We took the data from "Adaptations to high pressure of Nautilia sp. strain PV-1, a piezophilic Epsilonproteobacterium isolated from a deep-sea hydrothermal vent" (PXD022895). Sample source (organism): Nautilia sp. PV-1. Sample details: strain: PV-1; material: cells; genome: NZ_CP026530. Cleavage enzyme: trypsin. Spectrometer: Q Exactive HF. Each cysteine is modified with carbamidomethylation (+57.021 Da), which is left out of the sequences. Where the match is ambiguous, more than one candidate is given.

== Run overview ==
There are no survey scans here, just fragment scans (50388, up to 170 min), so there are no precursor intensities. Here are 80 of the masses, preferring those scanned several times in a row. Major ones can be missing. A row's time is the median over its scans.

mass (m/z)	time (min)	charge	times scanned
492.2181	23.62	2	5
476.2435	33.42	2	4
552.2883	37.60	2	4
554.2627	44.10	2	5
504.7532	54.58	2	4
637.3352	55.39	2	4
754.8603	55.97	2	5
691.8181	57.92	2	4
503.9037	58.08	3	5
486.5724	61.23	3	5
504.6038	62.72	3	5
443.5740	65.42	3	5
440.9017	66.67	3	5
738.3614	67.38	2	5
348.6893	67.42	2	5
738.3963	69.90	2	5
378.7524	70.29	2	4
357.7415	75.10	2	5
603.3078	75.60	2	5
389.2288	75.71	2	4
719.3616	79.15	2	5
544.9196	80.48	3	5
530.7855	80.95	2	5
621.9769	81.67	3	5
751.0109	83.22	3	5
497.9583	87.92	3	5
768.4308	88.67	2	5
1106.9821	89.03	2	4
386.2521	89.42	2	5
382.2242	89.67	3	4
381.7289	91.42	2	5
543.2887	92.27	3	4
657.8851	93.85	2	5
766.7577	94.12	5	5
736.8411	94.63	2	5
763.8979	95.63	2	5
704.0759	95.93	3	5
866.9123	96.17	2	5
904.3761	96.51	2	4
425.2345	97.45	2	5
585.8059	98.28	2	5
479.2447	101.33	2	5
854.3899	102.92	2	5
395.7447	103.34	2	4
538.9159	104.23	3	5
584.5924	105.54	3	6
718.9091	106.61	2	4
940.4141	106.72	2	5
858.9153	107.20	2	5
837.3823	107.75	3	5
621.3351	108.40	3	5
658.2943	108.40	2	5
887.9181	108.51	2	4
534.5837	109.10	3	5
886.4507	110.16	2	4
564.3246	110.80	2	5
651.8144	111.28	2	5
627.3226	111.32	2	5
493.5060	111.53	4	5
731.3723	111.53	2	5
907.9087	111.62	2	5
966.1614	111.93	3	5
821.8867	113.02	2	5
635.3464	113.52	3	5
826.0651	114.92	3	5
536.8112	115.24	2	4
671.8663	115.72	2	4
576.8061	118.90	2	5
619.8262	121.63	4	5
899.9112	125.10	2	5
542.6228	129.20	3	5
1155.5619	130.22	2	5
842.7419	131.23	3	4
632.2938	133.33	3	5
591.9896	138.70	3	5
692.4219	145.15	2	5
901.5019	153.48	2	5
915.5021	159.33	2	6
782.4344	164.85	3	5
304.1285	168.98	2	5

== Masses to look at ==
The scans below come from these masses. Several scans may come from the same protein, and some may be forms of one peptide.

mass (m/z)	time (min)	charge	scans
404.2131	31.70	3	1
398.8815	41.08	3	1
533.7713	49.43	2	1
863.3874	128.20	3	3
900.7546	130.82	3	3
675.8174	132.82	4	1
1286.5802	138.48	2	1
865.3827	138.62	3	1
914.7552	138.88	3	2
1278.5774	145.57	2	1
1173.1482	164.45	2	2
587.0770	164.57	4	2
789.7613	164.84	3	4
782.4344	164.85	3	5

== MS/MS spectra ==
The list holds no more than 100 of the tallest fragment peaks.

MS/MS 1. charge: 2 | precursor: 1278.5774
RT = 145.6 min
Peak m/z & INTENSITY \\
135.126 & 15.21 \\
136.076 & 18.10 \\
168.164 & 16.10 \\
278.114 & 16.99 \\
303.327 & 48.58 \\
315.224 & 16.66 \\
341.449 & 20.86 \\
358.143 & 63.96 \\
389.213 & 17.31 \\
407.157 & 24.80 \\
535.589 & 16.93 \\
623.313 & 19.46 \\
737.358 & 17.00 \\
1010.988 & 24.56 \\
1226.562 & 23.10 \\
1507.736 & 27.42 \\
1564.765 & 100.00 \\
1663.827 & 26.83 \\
Fragment annotation:
- 136.08: Imm-Y
- 278.11: b2
- 358.14: int. EPM
- 389.21: y4
- 407.16: b3
- 623.31: y6
- 737.36: y7
- 1010.99: y19^2
- 1226.56: y11
- 1507.74: y14
- 1564.77: y15
- 1663.83: y16
Best match: YNEEPMEVGPLACMVVNYAAGNK
Confidence: good
Protein: Quinone-reactive Ni/Fe-hydrogenase large chain (NAMH_0575, B9L8N3, Nautilia profundicola)

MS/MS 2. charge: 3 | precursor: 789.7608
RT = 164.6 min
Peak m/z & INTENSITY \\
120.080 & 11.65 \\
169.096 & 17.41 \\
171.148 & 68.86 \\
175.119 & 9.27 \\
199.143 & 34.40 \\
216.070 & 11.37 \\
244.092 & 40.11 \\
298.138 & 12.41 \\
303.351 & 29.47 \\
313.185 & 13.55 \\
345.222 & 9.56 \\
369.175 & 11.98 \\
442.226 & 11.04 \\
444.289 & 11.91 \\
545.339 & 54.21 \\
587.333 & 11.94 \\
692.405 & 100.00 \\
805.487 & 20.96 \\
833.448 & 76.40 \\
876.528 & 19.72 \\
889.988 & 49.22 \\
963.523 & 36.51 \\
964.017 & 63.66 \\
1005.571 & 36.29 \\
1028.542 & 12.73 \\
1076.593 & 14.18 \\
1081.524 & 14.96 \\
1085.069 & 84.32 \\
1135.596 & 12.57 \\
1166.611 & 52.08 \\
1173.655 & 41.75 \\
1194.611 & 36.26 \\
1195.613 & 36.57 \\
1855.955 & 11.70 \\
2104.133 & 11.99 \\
Fragment annotation: nothing assigned
Best match: no peptide assigned

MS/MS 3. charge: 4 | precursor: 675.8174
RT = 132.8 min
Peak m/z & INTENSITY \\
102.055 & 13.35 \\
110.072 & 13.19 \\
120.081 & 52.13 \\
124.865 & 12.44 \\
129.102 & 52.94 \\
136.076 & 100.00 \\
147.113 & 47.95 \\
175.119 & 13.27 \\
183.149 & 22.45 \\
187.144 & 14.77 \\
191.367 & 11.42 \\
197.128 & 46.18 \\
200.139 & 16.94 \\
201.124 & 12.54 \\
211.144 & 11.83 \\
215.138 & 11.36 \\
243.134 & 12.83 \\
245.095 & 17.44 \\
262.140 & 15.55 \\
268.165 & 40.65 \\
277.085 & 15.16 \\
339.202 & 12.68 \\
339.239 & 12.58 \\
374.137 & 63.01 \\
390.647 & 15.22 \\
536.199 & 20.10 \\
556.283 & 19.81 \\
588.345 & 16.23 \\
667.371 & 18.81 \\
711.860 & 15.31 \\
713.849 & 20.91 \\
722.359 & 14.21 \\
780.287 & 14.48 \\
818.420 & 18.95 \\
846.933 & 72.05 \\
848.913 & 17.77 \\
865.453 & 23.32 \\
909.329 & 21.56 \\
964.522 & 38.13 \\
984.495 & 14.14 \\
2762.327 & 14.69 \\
Fragment annotation:
- 102.06: Imm-E
- 129.10: y1-H2O
- 136.08: Imm-Y
- 147.11: y1
- 268.17: int. GPL
- 339.20: int. GPLA
- 374.14: int. EPM(ox)
- 536.20: b4
- 588.35: y6
- 722.36: y20^3
- 780.29: b6
- 818.42: y15^2
- 846.93: y16^2
- 865.45: y8
- 909.33: b7
- 964.52: y9
Best match: YNEEPM(ox)EVGPLACMVVNYAAGNKK
Confidence: good
Protein: Quinone-reactive Ni/Fe-hydrogenase large chain (NAMH_0575, B9L8N3, Nautilia profundicola)

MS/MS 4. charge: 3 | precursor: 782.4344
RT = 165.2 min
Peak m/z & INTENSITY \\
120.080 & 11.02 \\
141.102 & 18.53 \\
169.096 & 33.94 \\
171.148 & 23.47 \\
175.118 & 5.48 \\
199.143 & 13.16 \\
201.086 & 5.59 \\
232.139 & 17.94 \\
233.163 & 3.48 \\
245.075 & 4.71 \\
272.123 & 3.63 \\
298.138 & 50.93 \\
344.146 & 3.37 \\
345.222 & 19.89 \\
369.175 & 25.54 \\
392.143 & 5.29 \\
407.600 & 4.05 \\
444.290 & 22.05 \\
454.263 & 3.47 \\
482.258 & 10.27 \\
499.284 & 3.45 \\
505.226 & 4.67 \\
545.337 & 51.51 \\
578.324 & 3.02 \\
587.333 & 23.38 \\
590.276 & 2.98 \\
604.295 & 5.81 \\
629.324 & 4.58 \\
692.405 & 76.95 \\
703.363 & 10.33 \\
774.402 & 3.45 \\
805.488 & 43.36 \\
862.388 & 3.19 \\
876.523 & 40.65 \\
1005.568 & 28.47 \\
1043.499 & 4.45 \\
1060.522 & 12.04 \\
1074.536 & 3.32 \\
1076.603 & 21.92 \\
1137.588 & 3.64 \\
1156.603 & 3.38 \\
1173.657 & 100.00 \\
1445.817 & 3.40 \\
Fragment annotation:
- 120.08: Imm-F
- 141.10: int. PA-CO
- 169.10: int. PA
- 171.15: a2
- 175.12: y1
- 199.14: b2
- 201.09: int. AE
- 232.14: y2
- 272.12: int. AEA
- 298.14: int. PAE
- 345.22: y3
- 369.18: int. PAEA
- 444.29: y4
- 482.26: int. PAEAL
- 545.34: y5
- 578.32: y11-H2O^2
- 587.33: y11^2
- 629.32: int. PAEALF
- 692.41: y6
- 805.49: y7
- 876.52: y8
- 1005.57: y9
- 1076.60: y10
- 1173.66: y11
Best match: VVNEFLAQTGLPAEALFTVLGR
Confidence: firm
Protein: Quinone-reactive Ni/Fe-hydrogenase large chain (NAMH_0575, B9L8N3, Nautilia profundicola)

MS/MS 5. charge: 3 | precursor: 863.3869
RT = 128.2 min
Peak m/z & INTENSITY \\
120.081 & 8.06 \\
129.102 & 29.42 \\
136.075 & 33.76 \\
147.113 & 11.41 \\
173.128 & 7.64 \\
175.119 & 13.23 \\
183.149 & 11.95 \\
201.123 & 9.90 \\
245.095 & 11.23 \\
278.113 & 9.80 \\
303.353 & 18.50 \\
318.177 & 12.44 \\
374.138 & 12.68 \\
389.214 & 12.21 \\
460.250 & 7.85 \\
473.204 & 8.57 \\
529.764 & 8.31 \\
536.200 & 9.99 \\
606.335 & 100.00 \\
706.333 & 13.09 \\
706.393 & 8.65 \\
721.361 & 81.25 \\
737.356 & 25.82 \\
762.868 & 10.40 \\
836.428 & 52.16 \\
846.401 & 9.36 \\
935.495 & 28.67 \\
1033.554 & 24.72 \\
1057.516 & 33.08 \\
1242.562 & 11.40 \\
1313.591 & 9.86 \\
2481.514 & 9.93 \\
Compared with scan 1, the neutral mass is about 32.00 Da heavier. Recurring here: scan 1's b2, y4 and y7.
Fragment annotation:
- 129.10: y1-H2O
- 136.08: Imm-Y
- 147.11: y1
- 278.11: b2
- 318.18: y3
- 374.14: int. EPM(ox)
- 389.21: y4
- 460.25: y5
- 473.20: int. PM(ox)EV
- 536.20: b4
- 737.36: y7
- 836.43: y8
- 935.50: y9
- 1242.56: y11
- 1313.59: y12
Best match: YNEEPM(ox)EVGPLACM(ox)VVNYAAGNK
Confidence: firm
Protein: Quinone-reactive Ni/Fe-hydrogenase large chain (NAMH_0575, B9L8N3, Nautilia profundicola)

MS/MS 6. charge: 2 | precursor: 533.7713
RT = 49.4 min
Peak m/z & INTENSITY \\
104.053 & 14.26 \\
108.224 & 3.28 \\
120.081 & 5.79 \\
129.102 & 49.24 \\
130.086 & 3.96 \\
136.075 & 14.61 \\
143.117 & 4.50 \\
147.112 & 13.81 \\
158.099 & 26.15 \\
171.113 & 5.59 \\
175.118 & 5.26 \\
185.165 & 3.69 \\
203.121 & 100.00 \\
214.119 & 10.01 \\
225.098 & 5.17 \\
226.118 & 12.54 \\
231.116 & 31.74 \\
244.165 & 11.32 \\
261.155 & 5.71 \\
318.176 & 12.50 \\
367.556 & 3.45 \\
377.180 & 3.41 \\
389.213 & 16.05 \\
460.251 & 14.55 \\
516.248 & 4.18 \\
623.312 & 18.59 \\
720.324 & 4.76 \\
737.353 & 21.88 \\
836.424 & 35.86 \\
Relative to scan 1, this peptide measures about 1489.61 Da lighter. Recurring here: scan 1's y4, y6 and y7.
Fragment annotation:
- 104.05: Imm-M
- 129.10: y1-H2O
- 130.09: y1-NH3
- 136.08: Imm-Y
- 147.11: y1
- 203.12: a2
- 214.12: int. VN
- 231.12: b2
- 261.16: y2
- 318.18: y3
- 377.18: int. VNY
- 389.21: y4
- 460.25: y5
- 623.31: y6
- 720.32: y7-NH3
- 737.35: y7
- 836.42: y8
Best match: MVVNYAAGNK
Confidence: firm
Protein: Quinone-reactive Ni/Fe-hydrogenase large chain (NAMH_0575, B9L8N3, Nautilia profundicola)

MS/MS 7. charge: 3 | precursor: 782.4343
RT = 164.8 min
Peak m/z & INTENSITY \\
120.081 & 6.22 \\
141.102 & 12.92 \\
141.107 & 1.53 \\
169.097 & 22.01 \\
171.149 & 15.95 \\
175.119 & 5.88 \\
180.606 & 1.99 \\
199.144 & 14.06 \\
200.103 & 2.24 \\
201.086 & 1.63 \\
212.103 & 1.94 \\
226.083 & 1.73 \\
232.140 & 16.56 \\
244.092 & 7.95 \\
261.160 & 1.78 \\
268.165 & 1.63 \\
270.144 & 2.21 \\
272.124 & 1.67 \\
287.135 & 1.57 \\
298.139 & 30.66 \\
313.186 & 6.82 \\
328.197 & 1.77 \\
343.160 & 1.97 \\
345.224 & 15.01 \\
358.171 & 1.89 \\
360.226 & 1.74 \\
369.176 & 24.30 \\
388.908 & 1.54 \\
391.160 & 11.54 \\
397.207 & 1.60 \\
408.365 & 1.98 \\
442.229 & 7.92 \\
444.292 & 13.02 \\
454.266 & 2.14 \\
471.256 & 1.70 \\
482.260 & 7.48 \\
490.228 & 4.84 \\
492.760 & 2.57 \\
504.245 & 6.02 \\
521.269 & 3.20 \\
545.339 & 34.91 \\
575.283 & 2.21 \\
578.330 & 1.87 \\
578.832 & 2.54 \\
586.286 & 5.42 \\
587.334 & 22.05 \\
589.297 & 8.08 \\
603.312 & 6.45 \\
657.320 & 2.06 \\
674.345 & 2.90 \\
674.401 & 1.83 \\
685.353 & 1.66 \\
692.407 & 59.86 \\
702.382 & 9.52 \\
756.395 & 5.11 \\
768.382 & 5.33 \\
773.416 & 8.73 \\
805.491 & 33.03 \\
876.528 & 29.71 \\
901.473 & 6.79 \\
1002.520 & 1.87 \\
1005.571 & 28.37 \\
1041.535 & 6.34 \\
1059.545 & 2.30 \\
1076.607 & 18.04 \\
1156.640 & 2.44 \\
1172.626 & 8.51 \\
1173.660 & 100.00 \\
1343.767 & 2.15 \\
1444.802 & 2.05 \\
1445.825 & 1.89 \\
Same precursor as scan 4 and at about the same time. Recurring here: scan 4's y5, y6, y7, y8, y9, y10, y11 and y11^2.
Fragment annotation:
- 120.08: Imm-F
- 141.10: int. PA-CO
- 169.10: int. PA
- 171.15: a2
- 175.12: y1
- 199.14: b2
- 200.10: int. AQ
- 201.09: int. AE
- 226.08: int. NE-H2O
- 232.14: y2
- 244.09: int. NE
- 261.16: int. FL
- 268.17: int. GLP
- 272.12: int. AEA
- 287.14: int. QTG
- 298.14: int. PAE
- 313.19: b3
- 328.20: y3-NH3
- 343.16: int. VNE
- 345.22: y3
- 358.17: int. AQTG
- 369.18: int. PAEA
- 391.16: int. NEF
- 442.23: b4
- 444.29: y4
- 482.26: int. PAEAL
- 490.23: int. VNEF
- 504.25: int. NEFL
- 545.34: y5
- 578.33: y11-H2O^2
- 578.83: y11-H2O^2 isotope
- 587.33: y11^2
- 589.30: b5
- 674.40: y6-H2O
- 685.35: b6-NH3
- 692.41: y6
- 702.38: b6
- 756.40: b7-NH3
- 773.42: b7
- 805.49: y7
- 876.53: y8
- 901.47: b8
- 1002.52: b9
- 1005.57: y9
- 1041.54: b10-H2O
- 1059.55: b10
- 1076.61: y10
- 1156.64: y11-NH3
- 1172.63: b11
- 1173.66: y11
- 1343.77: y13
- 1444.80: y14
Best match: VVNEFLAQTGLPAEALFTVLGR
Confidence: firm
Protein: Quinone-reactive Ni/Fe-hydrogenase large chain (NAMH_0575, B9L8N3, Nautilia profundicola)

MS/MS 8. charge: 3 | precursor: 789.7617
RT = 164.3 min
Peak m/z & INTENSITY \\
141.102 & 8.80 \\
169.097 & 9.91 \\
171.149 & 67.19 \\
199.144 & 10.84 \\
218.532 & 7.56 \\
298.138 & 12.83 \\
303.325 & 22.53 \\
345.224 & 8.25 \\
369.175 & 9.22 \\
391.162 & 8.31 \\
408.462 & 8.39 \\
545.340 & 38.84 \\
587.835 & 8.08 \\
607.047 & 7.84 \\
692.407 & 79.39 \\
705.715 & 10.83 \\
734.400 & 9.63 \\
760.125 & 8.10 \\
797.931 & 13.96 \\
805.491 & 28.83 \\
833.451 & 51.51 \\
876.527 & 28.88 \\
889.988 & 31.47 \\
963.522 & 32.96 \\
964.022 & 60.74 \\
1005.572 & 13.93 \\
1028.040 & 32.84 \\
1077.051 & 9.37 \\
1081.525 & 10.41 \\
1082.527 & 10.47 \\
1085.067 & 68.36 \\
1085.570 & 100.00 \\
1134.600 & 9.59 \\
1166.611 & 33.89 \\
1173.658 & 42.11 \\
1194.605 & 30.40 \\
Fragment annotation: nothing assigned
Best match: no peptide assigned

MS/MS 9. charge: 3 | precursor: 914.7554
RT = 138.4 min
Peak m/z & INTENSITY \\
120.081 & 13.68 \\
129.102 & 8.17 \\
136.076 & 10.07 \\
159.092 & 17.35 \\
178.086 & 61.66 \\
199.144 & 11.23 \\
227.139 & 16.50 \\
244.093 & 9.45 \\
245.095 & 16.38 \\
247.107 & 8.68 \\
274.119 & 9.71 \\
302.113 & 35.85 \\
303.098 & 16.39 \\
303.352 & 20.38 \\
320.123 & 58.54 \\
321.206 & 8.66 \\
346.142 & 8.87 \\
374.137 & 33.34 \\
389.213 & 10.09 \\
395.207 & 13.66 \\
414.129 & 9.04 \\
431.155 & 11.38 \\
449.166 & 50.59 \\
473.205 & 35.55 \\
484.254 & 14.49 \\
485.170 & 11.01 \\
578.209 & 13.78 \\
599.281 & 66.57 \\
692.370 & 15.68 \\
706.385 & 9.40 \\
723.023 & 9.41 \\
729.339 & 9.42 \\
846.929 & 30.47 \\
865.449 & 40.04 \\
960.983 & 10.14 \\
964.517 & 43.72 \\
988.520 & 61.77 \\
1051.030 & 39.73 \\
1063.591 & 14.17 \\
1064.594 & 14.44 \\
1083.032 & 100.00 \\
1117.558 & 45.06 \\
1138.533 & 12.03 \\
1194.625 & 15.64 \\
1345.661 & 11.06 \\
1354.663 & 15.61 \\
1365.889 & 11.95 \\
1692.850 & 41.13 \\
Fragment annotation:
- 129.10: y1-H2O
- 136.08: Imm-Y
- 178.09: a1
- 199.14: int. VV
- 244.09: int. NE
- 245.10: int. PM(ox)
- 302.11: b2-H2O
- 303.10: b2-NH3
- 320.12: b2
- 374.14: int. EPM(ox)
- 431.16: b3-H2O
- 449.17: b3
- 473.21: int. PM(ox)EV
- 578.21: b4
- 846.93: y16^2
- 865.45: y8
- 960.98: y18^2
- 964.52: y9
- 1051.03: y20-CH4SO^2
- 1063.59: y10
- 1064.59: y10 isotope
- 1083.03: y20^2
- 1138.53: y21-H2O^2
- 1194.63: y11
- 1354.66: y12
- 1692.85: y16
Best match: (ac)-YNEEPM(ox)EVGPLACMVVNYAAGNKK
Confidence: speculative
Protein: Quinone-reactive Ni/Fe-hydrogenase large chain (NAMH_0575, B9L8N3, Nautilia profundicola), if the peptide is right

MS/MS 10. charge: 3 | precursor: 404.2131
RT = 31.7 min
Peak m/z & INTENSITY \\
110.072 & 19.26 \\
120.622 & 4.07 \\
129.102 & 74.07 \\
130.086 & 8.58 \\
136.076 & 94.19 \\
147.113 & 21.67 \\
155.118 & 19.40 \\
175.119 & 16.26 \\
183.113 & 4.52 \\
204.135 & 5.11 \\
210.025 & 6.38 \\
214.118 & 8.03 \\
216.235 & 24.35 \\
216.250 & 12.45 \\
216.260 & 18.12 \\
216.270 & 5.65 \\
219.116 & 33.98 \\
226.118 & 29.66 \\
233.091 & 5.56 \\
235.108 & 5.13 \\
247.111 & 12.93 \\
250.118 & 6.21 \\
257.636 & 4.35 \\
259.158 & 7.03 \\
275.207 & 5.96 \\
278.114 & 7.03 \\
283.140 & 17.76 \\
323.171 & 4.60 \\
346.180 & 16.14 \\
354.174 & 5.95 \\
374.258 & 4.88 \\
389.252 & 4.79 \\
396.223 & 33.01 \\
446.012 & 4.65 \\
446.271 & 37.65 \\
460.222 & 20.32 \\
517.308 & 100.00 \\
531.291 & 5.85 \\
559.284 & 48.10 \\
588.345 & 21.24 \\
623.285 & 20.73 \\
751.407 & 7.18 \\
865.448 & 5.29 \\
Relative to scan 3, this peptide measures about 1489.62 Da lighter. Recurring here: that scan's y1, y6 and y8.
Fragment annotation:
- 129.10: y1-H2O
- 130.09: y1-NH3
- 136.08: Imm-Y
- 147.11: y1
- 183.11: b2-CH4SO
- 214.12: int. VN
- 219.12: a2
- 235.11: int. YA
- 247.11: b2
- 250.12: int. NY-CO
- 259.16: y5^2
- 275.21: y2
- 278.11: int. NY
- 346.18: b3
- 389.25: y3
- 396.22: b4-CH4SO
- 446.27: y4
- 460.22: b4
- 517.31: y5
- 559.28: b5-CH4SO
- 588.35: y6
- 623.29: b5
- 751.41: y7
- 865.45: y8
Best match: M(ox)VVNYAAGNKK
Confidence: firm
Protein: Quinone-reactive Ni/Fe-hydrogenase large chain (NAMH_0575, B9L8N3, Nautilia profundicola)

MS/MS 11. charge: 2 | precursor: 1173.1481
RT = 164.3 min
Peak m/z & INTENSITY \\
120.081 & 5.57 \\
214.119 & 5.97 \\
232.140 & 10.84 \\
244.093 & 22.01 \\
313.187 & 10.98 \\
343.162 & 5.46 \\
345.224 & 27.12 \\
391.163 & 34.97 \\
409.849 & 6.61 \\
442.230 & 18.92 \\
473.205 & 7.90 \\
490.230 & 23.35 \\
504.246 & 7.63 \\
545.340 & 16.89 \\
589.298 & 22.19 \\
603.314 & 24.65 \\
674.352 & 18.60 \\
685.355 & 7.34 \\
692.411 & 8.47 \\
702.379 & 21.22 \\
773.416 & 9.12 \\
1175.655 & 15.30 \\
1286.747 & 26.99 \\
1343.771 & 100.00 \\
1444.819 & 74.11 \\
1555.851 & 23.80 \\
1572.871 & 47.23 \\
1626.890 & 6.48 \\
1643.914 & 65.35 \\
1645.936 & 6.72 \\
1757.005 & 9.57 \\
The same neutral mass as scan 4, in a different charge state. The peaks in common include scan 4's y2, y3, y5 and y6.
Fragment annotation:
- 120.08: Imm-F
- 214.12: int. VN
- 232.14: y2
- 244.09: int. NE
- 313.19: b3
- 343.16: int. VNE
- 345.22: y3
- 391.16: int. NEF
- 442.23: b4
- 490.23: int. VNEF
- 504.25: int. NEFL
- 545.34: y5
- 589.30: b5
- 685.36: b6-NH3
- 692.41: y6
- 702.38: b6
- 773.42: b7
- 1286.75: y12
- 1343.77: y13
- 1444.82: y14
- 1555.85: y15-NH3
- 1572.87: y15
- 1626.89: y16-NH3
- 1643.91: y16
- 1757.01: y17
Best match: VVNEFLAQTGLPAEALFTVLGR
Confidence: firm
Protein: Quinone-reactive Ni/Fe-hydrogenase large chain (NAMH_0575, B9L8N3, Nautilia profundicola)

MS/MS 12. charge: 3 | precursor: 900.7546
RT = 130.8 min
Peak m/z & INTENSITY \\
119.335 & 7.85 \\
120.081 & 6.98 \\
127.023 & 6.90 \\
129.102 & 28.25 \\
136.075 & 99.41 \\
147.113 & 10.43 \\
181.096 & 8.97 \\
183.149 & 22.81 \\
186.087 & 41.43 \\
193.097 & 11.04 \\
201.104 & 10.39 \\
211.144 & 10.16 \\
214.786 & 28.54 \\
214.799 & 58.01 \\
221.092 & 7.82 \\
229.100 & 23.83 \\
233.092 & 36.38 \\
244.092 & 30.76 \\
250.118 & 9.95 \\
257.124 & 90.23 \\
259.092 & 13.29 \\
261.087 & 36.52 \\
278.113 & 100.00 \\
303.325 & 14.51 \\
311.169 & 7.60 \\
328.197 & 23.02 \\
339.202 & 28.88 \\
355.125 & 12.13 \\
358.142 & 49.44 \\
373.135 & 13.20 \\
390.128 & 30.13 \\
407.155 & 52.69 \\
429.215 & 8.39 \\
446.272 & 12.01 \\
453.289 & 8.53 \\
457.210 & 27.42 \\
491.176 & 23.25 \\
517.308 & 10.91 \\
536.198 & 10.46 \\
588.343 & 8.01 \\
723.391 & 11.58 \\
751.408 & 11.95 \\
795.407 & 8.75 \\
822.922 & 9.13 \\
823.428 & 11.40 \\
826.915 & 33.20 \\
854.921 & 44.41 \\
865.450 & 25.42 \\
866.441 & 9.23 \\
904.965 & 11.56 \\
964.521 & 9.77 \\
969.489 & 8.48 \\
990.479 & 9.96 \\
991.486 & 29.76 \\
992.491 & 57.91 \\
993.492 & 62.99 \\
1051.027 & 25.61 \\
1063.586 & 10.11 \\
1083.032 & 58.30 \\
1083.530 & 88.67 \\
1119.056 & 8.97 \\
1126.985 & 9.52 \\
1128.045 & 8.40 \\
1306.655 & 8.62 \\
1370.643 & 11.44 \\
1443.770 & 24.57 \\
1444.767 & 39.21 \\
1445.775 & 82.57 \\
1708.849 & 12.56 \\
The same neutral mass as scan 3, in a different charge state, but 2 min earlier. A modification may sit on another residue here, which would move the fragments between the two sites. Shared peaks include that scan's b4, y1, y6, y8 and y9.
Fragment annotation:
- 129.10: y1-H2O
- 136.08: Imm-Y
- 147.11: y1
- 250.12: a2
- 261.09: b2-NH3
- 278.11: b2
- 339.20: int. GPLA
- 355.13: int. NEE-H2O
- 358.14: int. EPM
- 373.14: int. NEE
- 390.13: b3-NH3
- 407.16: b3
- 446.27: y4
- 457.21: int. PMEV
- 517.31: y5
- 536.20: b4
- 588.34: y6
- 751.41: y7
- 854.92: y16^2
- 865.45: y8
- 964.52: y9
- 1051.03: y20-CH4SO^2
- 1063.59: y10
- 1083.03: y20^2
- 1083.53: y20^2 isotope
- 1306.66: y12-CH4SO
- 1370.64: y12
- 1708.85: y16
Best match: YNEEPMEVGPLACM(ox)VVNYAAGNKK
Confidence: firm
Protein: Quinone-reactive Ni/Fe-hydrogenase large chain (NAMH_0575, B9L8N3, Nautilia profundicola)

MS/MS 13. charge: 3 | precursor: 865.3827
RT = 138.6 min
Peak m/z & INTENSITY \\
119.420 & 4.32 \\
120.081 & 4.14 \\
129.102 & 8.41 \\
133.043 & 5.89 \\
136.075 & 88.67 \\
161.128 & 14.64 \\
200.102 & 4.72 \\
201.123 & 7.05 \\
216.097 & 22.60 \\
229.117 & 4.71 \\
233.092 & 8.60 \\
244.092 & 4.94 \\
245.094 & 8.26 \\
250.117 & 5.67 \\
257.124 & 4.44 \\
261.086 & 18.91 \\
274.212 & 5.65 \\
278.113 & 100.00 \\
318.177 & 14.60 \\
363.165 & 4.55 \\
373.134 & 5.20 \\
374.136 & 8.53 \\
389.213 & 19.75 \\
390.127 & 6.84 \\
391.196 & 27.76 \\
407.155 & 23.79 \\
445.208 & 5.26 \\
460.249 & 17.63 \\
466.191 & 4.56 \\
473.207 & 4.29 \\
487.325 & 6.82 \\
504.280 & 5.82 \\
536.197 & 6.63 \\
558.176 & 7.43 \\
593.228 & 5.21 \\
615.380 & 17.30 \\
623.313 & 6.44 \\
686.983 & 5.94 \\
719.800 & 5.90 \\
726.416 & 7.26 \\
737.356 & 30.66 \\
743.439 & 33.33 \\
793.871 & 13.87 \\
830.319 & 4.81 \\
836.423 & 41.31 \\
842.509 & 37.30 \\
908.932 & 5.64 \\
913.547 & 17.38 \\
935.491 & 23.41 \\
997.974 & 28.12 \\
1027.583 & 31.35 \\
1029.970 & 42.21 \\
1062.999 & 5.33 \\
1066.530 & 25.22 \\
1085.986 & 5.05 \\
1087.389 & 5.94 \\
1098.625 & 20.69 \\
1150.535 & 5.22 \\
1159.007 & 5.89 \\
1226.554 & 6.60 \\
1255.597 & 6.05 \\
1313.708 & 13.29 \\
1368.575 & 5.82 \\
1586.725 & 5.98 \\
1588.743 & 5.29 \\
Fragment annotation: nothing assigned
Best match: unassigned

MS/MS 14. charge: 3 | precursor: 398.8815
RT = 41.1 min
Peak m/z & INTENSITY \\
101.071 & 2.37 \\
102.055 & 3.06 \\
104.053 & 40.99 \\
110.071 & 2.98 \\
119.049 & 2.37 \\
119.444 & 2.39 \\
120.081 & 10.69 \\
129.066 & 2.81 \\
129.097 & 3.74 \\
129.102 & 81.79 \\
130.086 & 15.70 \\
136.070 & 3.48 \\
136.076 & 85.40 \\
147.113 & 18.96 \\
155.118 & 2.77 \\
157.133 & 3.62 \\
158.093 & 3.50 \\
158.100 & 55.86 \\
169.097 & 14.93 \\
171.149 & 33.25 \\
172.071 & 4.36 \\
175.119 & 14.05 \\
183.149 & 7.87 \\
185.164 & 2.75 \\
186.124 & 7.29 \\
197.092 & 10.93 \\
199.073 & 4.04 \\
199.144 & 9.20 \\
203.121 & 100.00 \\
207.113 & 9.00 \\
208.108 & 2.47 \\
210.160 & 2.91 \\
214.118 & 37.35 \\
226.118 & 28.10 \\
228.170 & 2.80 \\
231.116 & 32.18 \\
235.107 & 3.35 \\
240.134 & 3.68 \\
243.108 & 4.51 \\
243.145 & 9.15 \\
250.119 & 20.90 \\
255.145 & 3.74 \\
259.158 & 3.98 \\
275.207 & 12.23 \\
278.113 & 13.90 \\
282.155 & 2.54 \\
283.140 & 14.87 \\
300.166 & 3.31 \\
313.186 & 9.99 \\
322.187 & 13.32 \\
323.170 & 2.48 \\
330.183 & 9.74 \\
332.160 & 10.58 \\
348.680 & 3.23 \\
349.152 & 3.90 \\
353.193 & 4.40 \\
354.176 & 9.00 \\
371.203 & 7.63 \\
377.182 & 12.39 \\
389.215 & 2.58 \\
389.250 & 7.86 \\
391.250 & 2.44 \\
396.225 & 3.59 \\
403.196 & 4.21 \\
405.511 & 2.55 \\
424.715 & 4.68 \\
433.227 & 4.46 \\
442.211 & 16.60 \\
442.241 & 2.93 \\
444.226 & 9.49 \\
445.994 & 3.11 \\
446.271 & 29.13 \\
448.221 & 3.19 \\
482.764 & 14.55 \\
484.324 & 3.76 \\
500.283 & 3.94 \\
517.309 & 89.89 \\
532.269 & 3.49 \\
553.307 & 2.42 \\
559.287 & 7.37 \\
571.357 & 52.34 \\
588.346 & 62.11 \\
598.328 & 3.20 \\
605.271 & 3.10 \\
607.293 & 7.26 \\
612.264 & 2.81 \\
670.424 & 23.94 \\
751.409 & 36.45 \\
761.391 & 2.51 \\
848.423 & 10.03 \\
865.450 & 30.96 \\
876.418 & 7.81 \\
Compared with scan 10, this peptide measures about 15.99 Da lighter. Recurring here: that scan's y2, y3, y4, y5, y5^2, y6, y7 and y8. Shifted by that mass: that scan's b2 to 231.12, b3 to 330.18, b4 to 444.23, b5 to 607.29.
Fragment annotation:
- 101.07: int. AG-CO
- 104.05: Imm-M
- 129.07: int. AG
- 129.10: y1-H2O
- 130.09: y1-NH3
- 136.08: Imm-Y
- 147.11: y1
- 171.15: int. VV-CO
- 172.07: int. GN
- 186.12: int. VN-CO
- 199.14: int. VV
- 203.12: a2
- 207.11: int. YA-CO
- 214.12: int. VN
- 231.12: b2
- 235.11: int. YA
- 243.11: int. AGN
- 243.15: int. NK
- 250.12: int. NY-CO
- 259.16: y5^2
- 275.21: y2
- 278.11: int. NY
- 300.17: int. GNK
- 313.19: int. VVN
- 330.18: b3
- 349.15: int. NYA
- 371.20: int. AGNK
- 377.18: int. VNY
- 389.25: y3
- 424.72: y8-NH3^2
- 433.23: y8^2
- 444.23: b4
- 446.27: y4
- 448.22: int. VNYA
- 482.76: y9^2
- 500.28: y5-NH3
- 517.31: y5
- 588.35: y6
- 607.29: b5
- 751.41: y7
- 848.42: y8-NH3
- 865.45: y8
Best match: MVVNYAAGNKK
Confidence: firm
Protein: Quinone-reactive Ni/Fe-hydrogenase large chain (NAMH_0575, B9L8N3, Nautilia profundicola)

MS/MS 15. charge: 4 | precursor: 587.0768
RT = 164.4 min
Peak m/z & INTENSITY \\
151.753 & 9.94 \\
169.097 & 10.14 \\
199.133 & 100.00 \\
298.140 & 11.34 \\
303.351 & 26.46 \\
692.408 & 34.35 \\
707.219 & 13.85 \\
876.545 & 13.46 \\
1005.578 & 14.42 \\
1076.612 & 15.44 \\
The same neutral mass as scan 7, at another charge and at about the same time. Shared peaks include scan 7's y6, y8, y9 and y10.
Fragment annotation:
- 298.14: int. PAE
- 692.41: y6
- 876.55: y8
- 1005.58: y9
- 1076.61: y10
Best match: VVNEFLAQTGLPAEALFTVLGR
Confidence: tentative
Protein: Quinone-reactive Ni/Fe-hydrogenase large chain (NAMH_0575, B9L8N3, Nautilia profundicola), if the peptide is right

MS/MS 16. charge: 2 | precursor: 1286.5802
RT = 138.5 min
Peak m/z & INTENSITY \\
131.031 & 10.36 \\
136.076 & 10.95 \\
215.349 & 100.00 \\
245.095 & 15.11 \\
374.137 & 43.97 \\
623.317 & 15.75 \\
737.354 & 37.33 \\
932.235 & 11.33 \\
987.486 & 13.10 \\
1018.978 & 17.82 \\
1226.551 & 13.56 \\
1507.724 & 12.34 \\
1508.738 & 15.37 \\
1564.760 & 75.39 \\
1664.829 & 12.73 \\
Relative to scan 1, this peptide measures about 16.01 Da heavier. Shared peaks include scan 1's y6, y7, y11, y14 and y15. Moved by the same mass, divided by the ion's charge: scan 1's y19^2 to 1018.98.
Fragment annotation:
- 136.08: Imm-Y
- 245.10: int. PM(ox)
- 374.14: int. EPM(ox)
- 623.32: y6
- 737.35: y7
- 1018.98: y19^2
- 1226.55: y11
- 1507.72: y14
- 1508.74: y14 isotope
- 1564.76: y15
Best match: YNEEPM(ox)EVGPLACMVVNYAAGNK
Confidence: good
Protein: Quinone-reactive Ni/Fe-hydrogenase large chain (NAMH_0575, B9L8N3, Nautilia profundicola)

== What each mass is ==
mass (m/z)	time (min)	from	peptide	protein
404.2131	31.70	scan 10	M(ox)VVNYAAGNKK	Quinone-reactive Ni/Fe-hydrogenase large chain (B9L8N3)
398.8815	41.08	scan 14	MVVNYAAGNKK	Quinone-reactive Ni/Fe-hydrogenase large chain (B9L8N3)
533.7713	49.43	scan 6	MVVNYAAGNK	Quinone-reactive Ni/Fe-hydrogenase large chain (B9L8N3)
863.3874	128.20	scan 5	YNEEPM(ox)EVGPLACM(ox)VVNYAAGNK	Quinone-reactive Ni/Fe-hydrogenase large chain (B9L8N3)
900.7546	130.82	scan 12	YNEEPMEVGPLACM(ox)VVNYAAGNKK	Quinone-reactive Ni/Fe-hydrogenase large chain (B9L8N3)
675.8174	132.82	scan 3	YNEEPM(ox)EVGPLACMVVNYAAGNKK	Quinone-reactive Ni/Fe-hydrogenase large chain (B9L8N3)
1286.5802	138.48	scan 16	YNEEPM(ox)EVGPLACMVVNYAAGNK	Quinone-reactive Ni/Fe-hydrogenase large chain (B9L8N3)
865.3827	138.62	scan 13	unlabelled	-
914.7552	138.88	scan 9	(ac)-YNEEPM(ox)EVGPLACMVVNYAAGNKK (only a guess)	Quinone-reactive Ni/Fe-hydrogenase large chain (B9L8N3), if the peptide is right
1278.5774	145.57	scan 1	YNEEPMEVGPLACMVVNYAAGNK	Quinone-reactive Ni/Fe-hydrogenase large chain (B9L8N3)
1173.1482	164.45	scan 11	VVNEFLAQTGLPAEALFTVLGR	Quinone-reactive Ni/Fe-hydrogenase large chain (B9L8N3)
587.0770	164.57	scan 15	VVNEFLAQTGLPAEALFTVLGR (uncertain)	Quinone-reactive Ni/Fe-hydrogenase large chain (B9L8N3), if the peptide is right
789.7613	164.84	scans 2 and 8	unlabelled	-
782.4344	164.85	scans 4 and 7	VVNEFLAQTGLPAEALFTVLGR	Quinone-reactive Ni/Fe-hydrogenase large chain (B9L8N3)

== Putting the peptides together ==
- Scans 1, 3, 4, 5, 6, 7, 10, 11, 12, 14 and 16: 5 peptides of Quinone-reactive Ni/Fe-hydrogenase large chain (NAMH_0575, B9L8N3, Nautilia profundicola). These scans cover residues 383-406 and 410-431 of its 579 residues. Scans 9 and 15 may belong here too.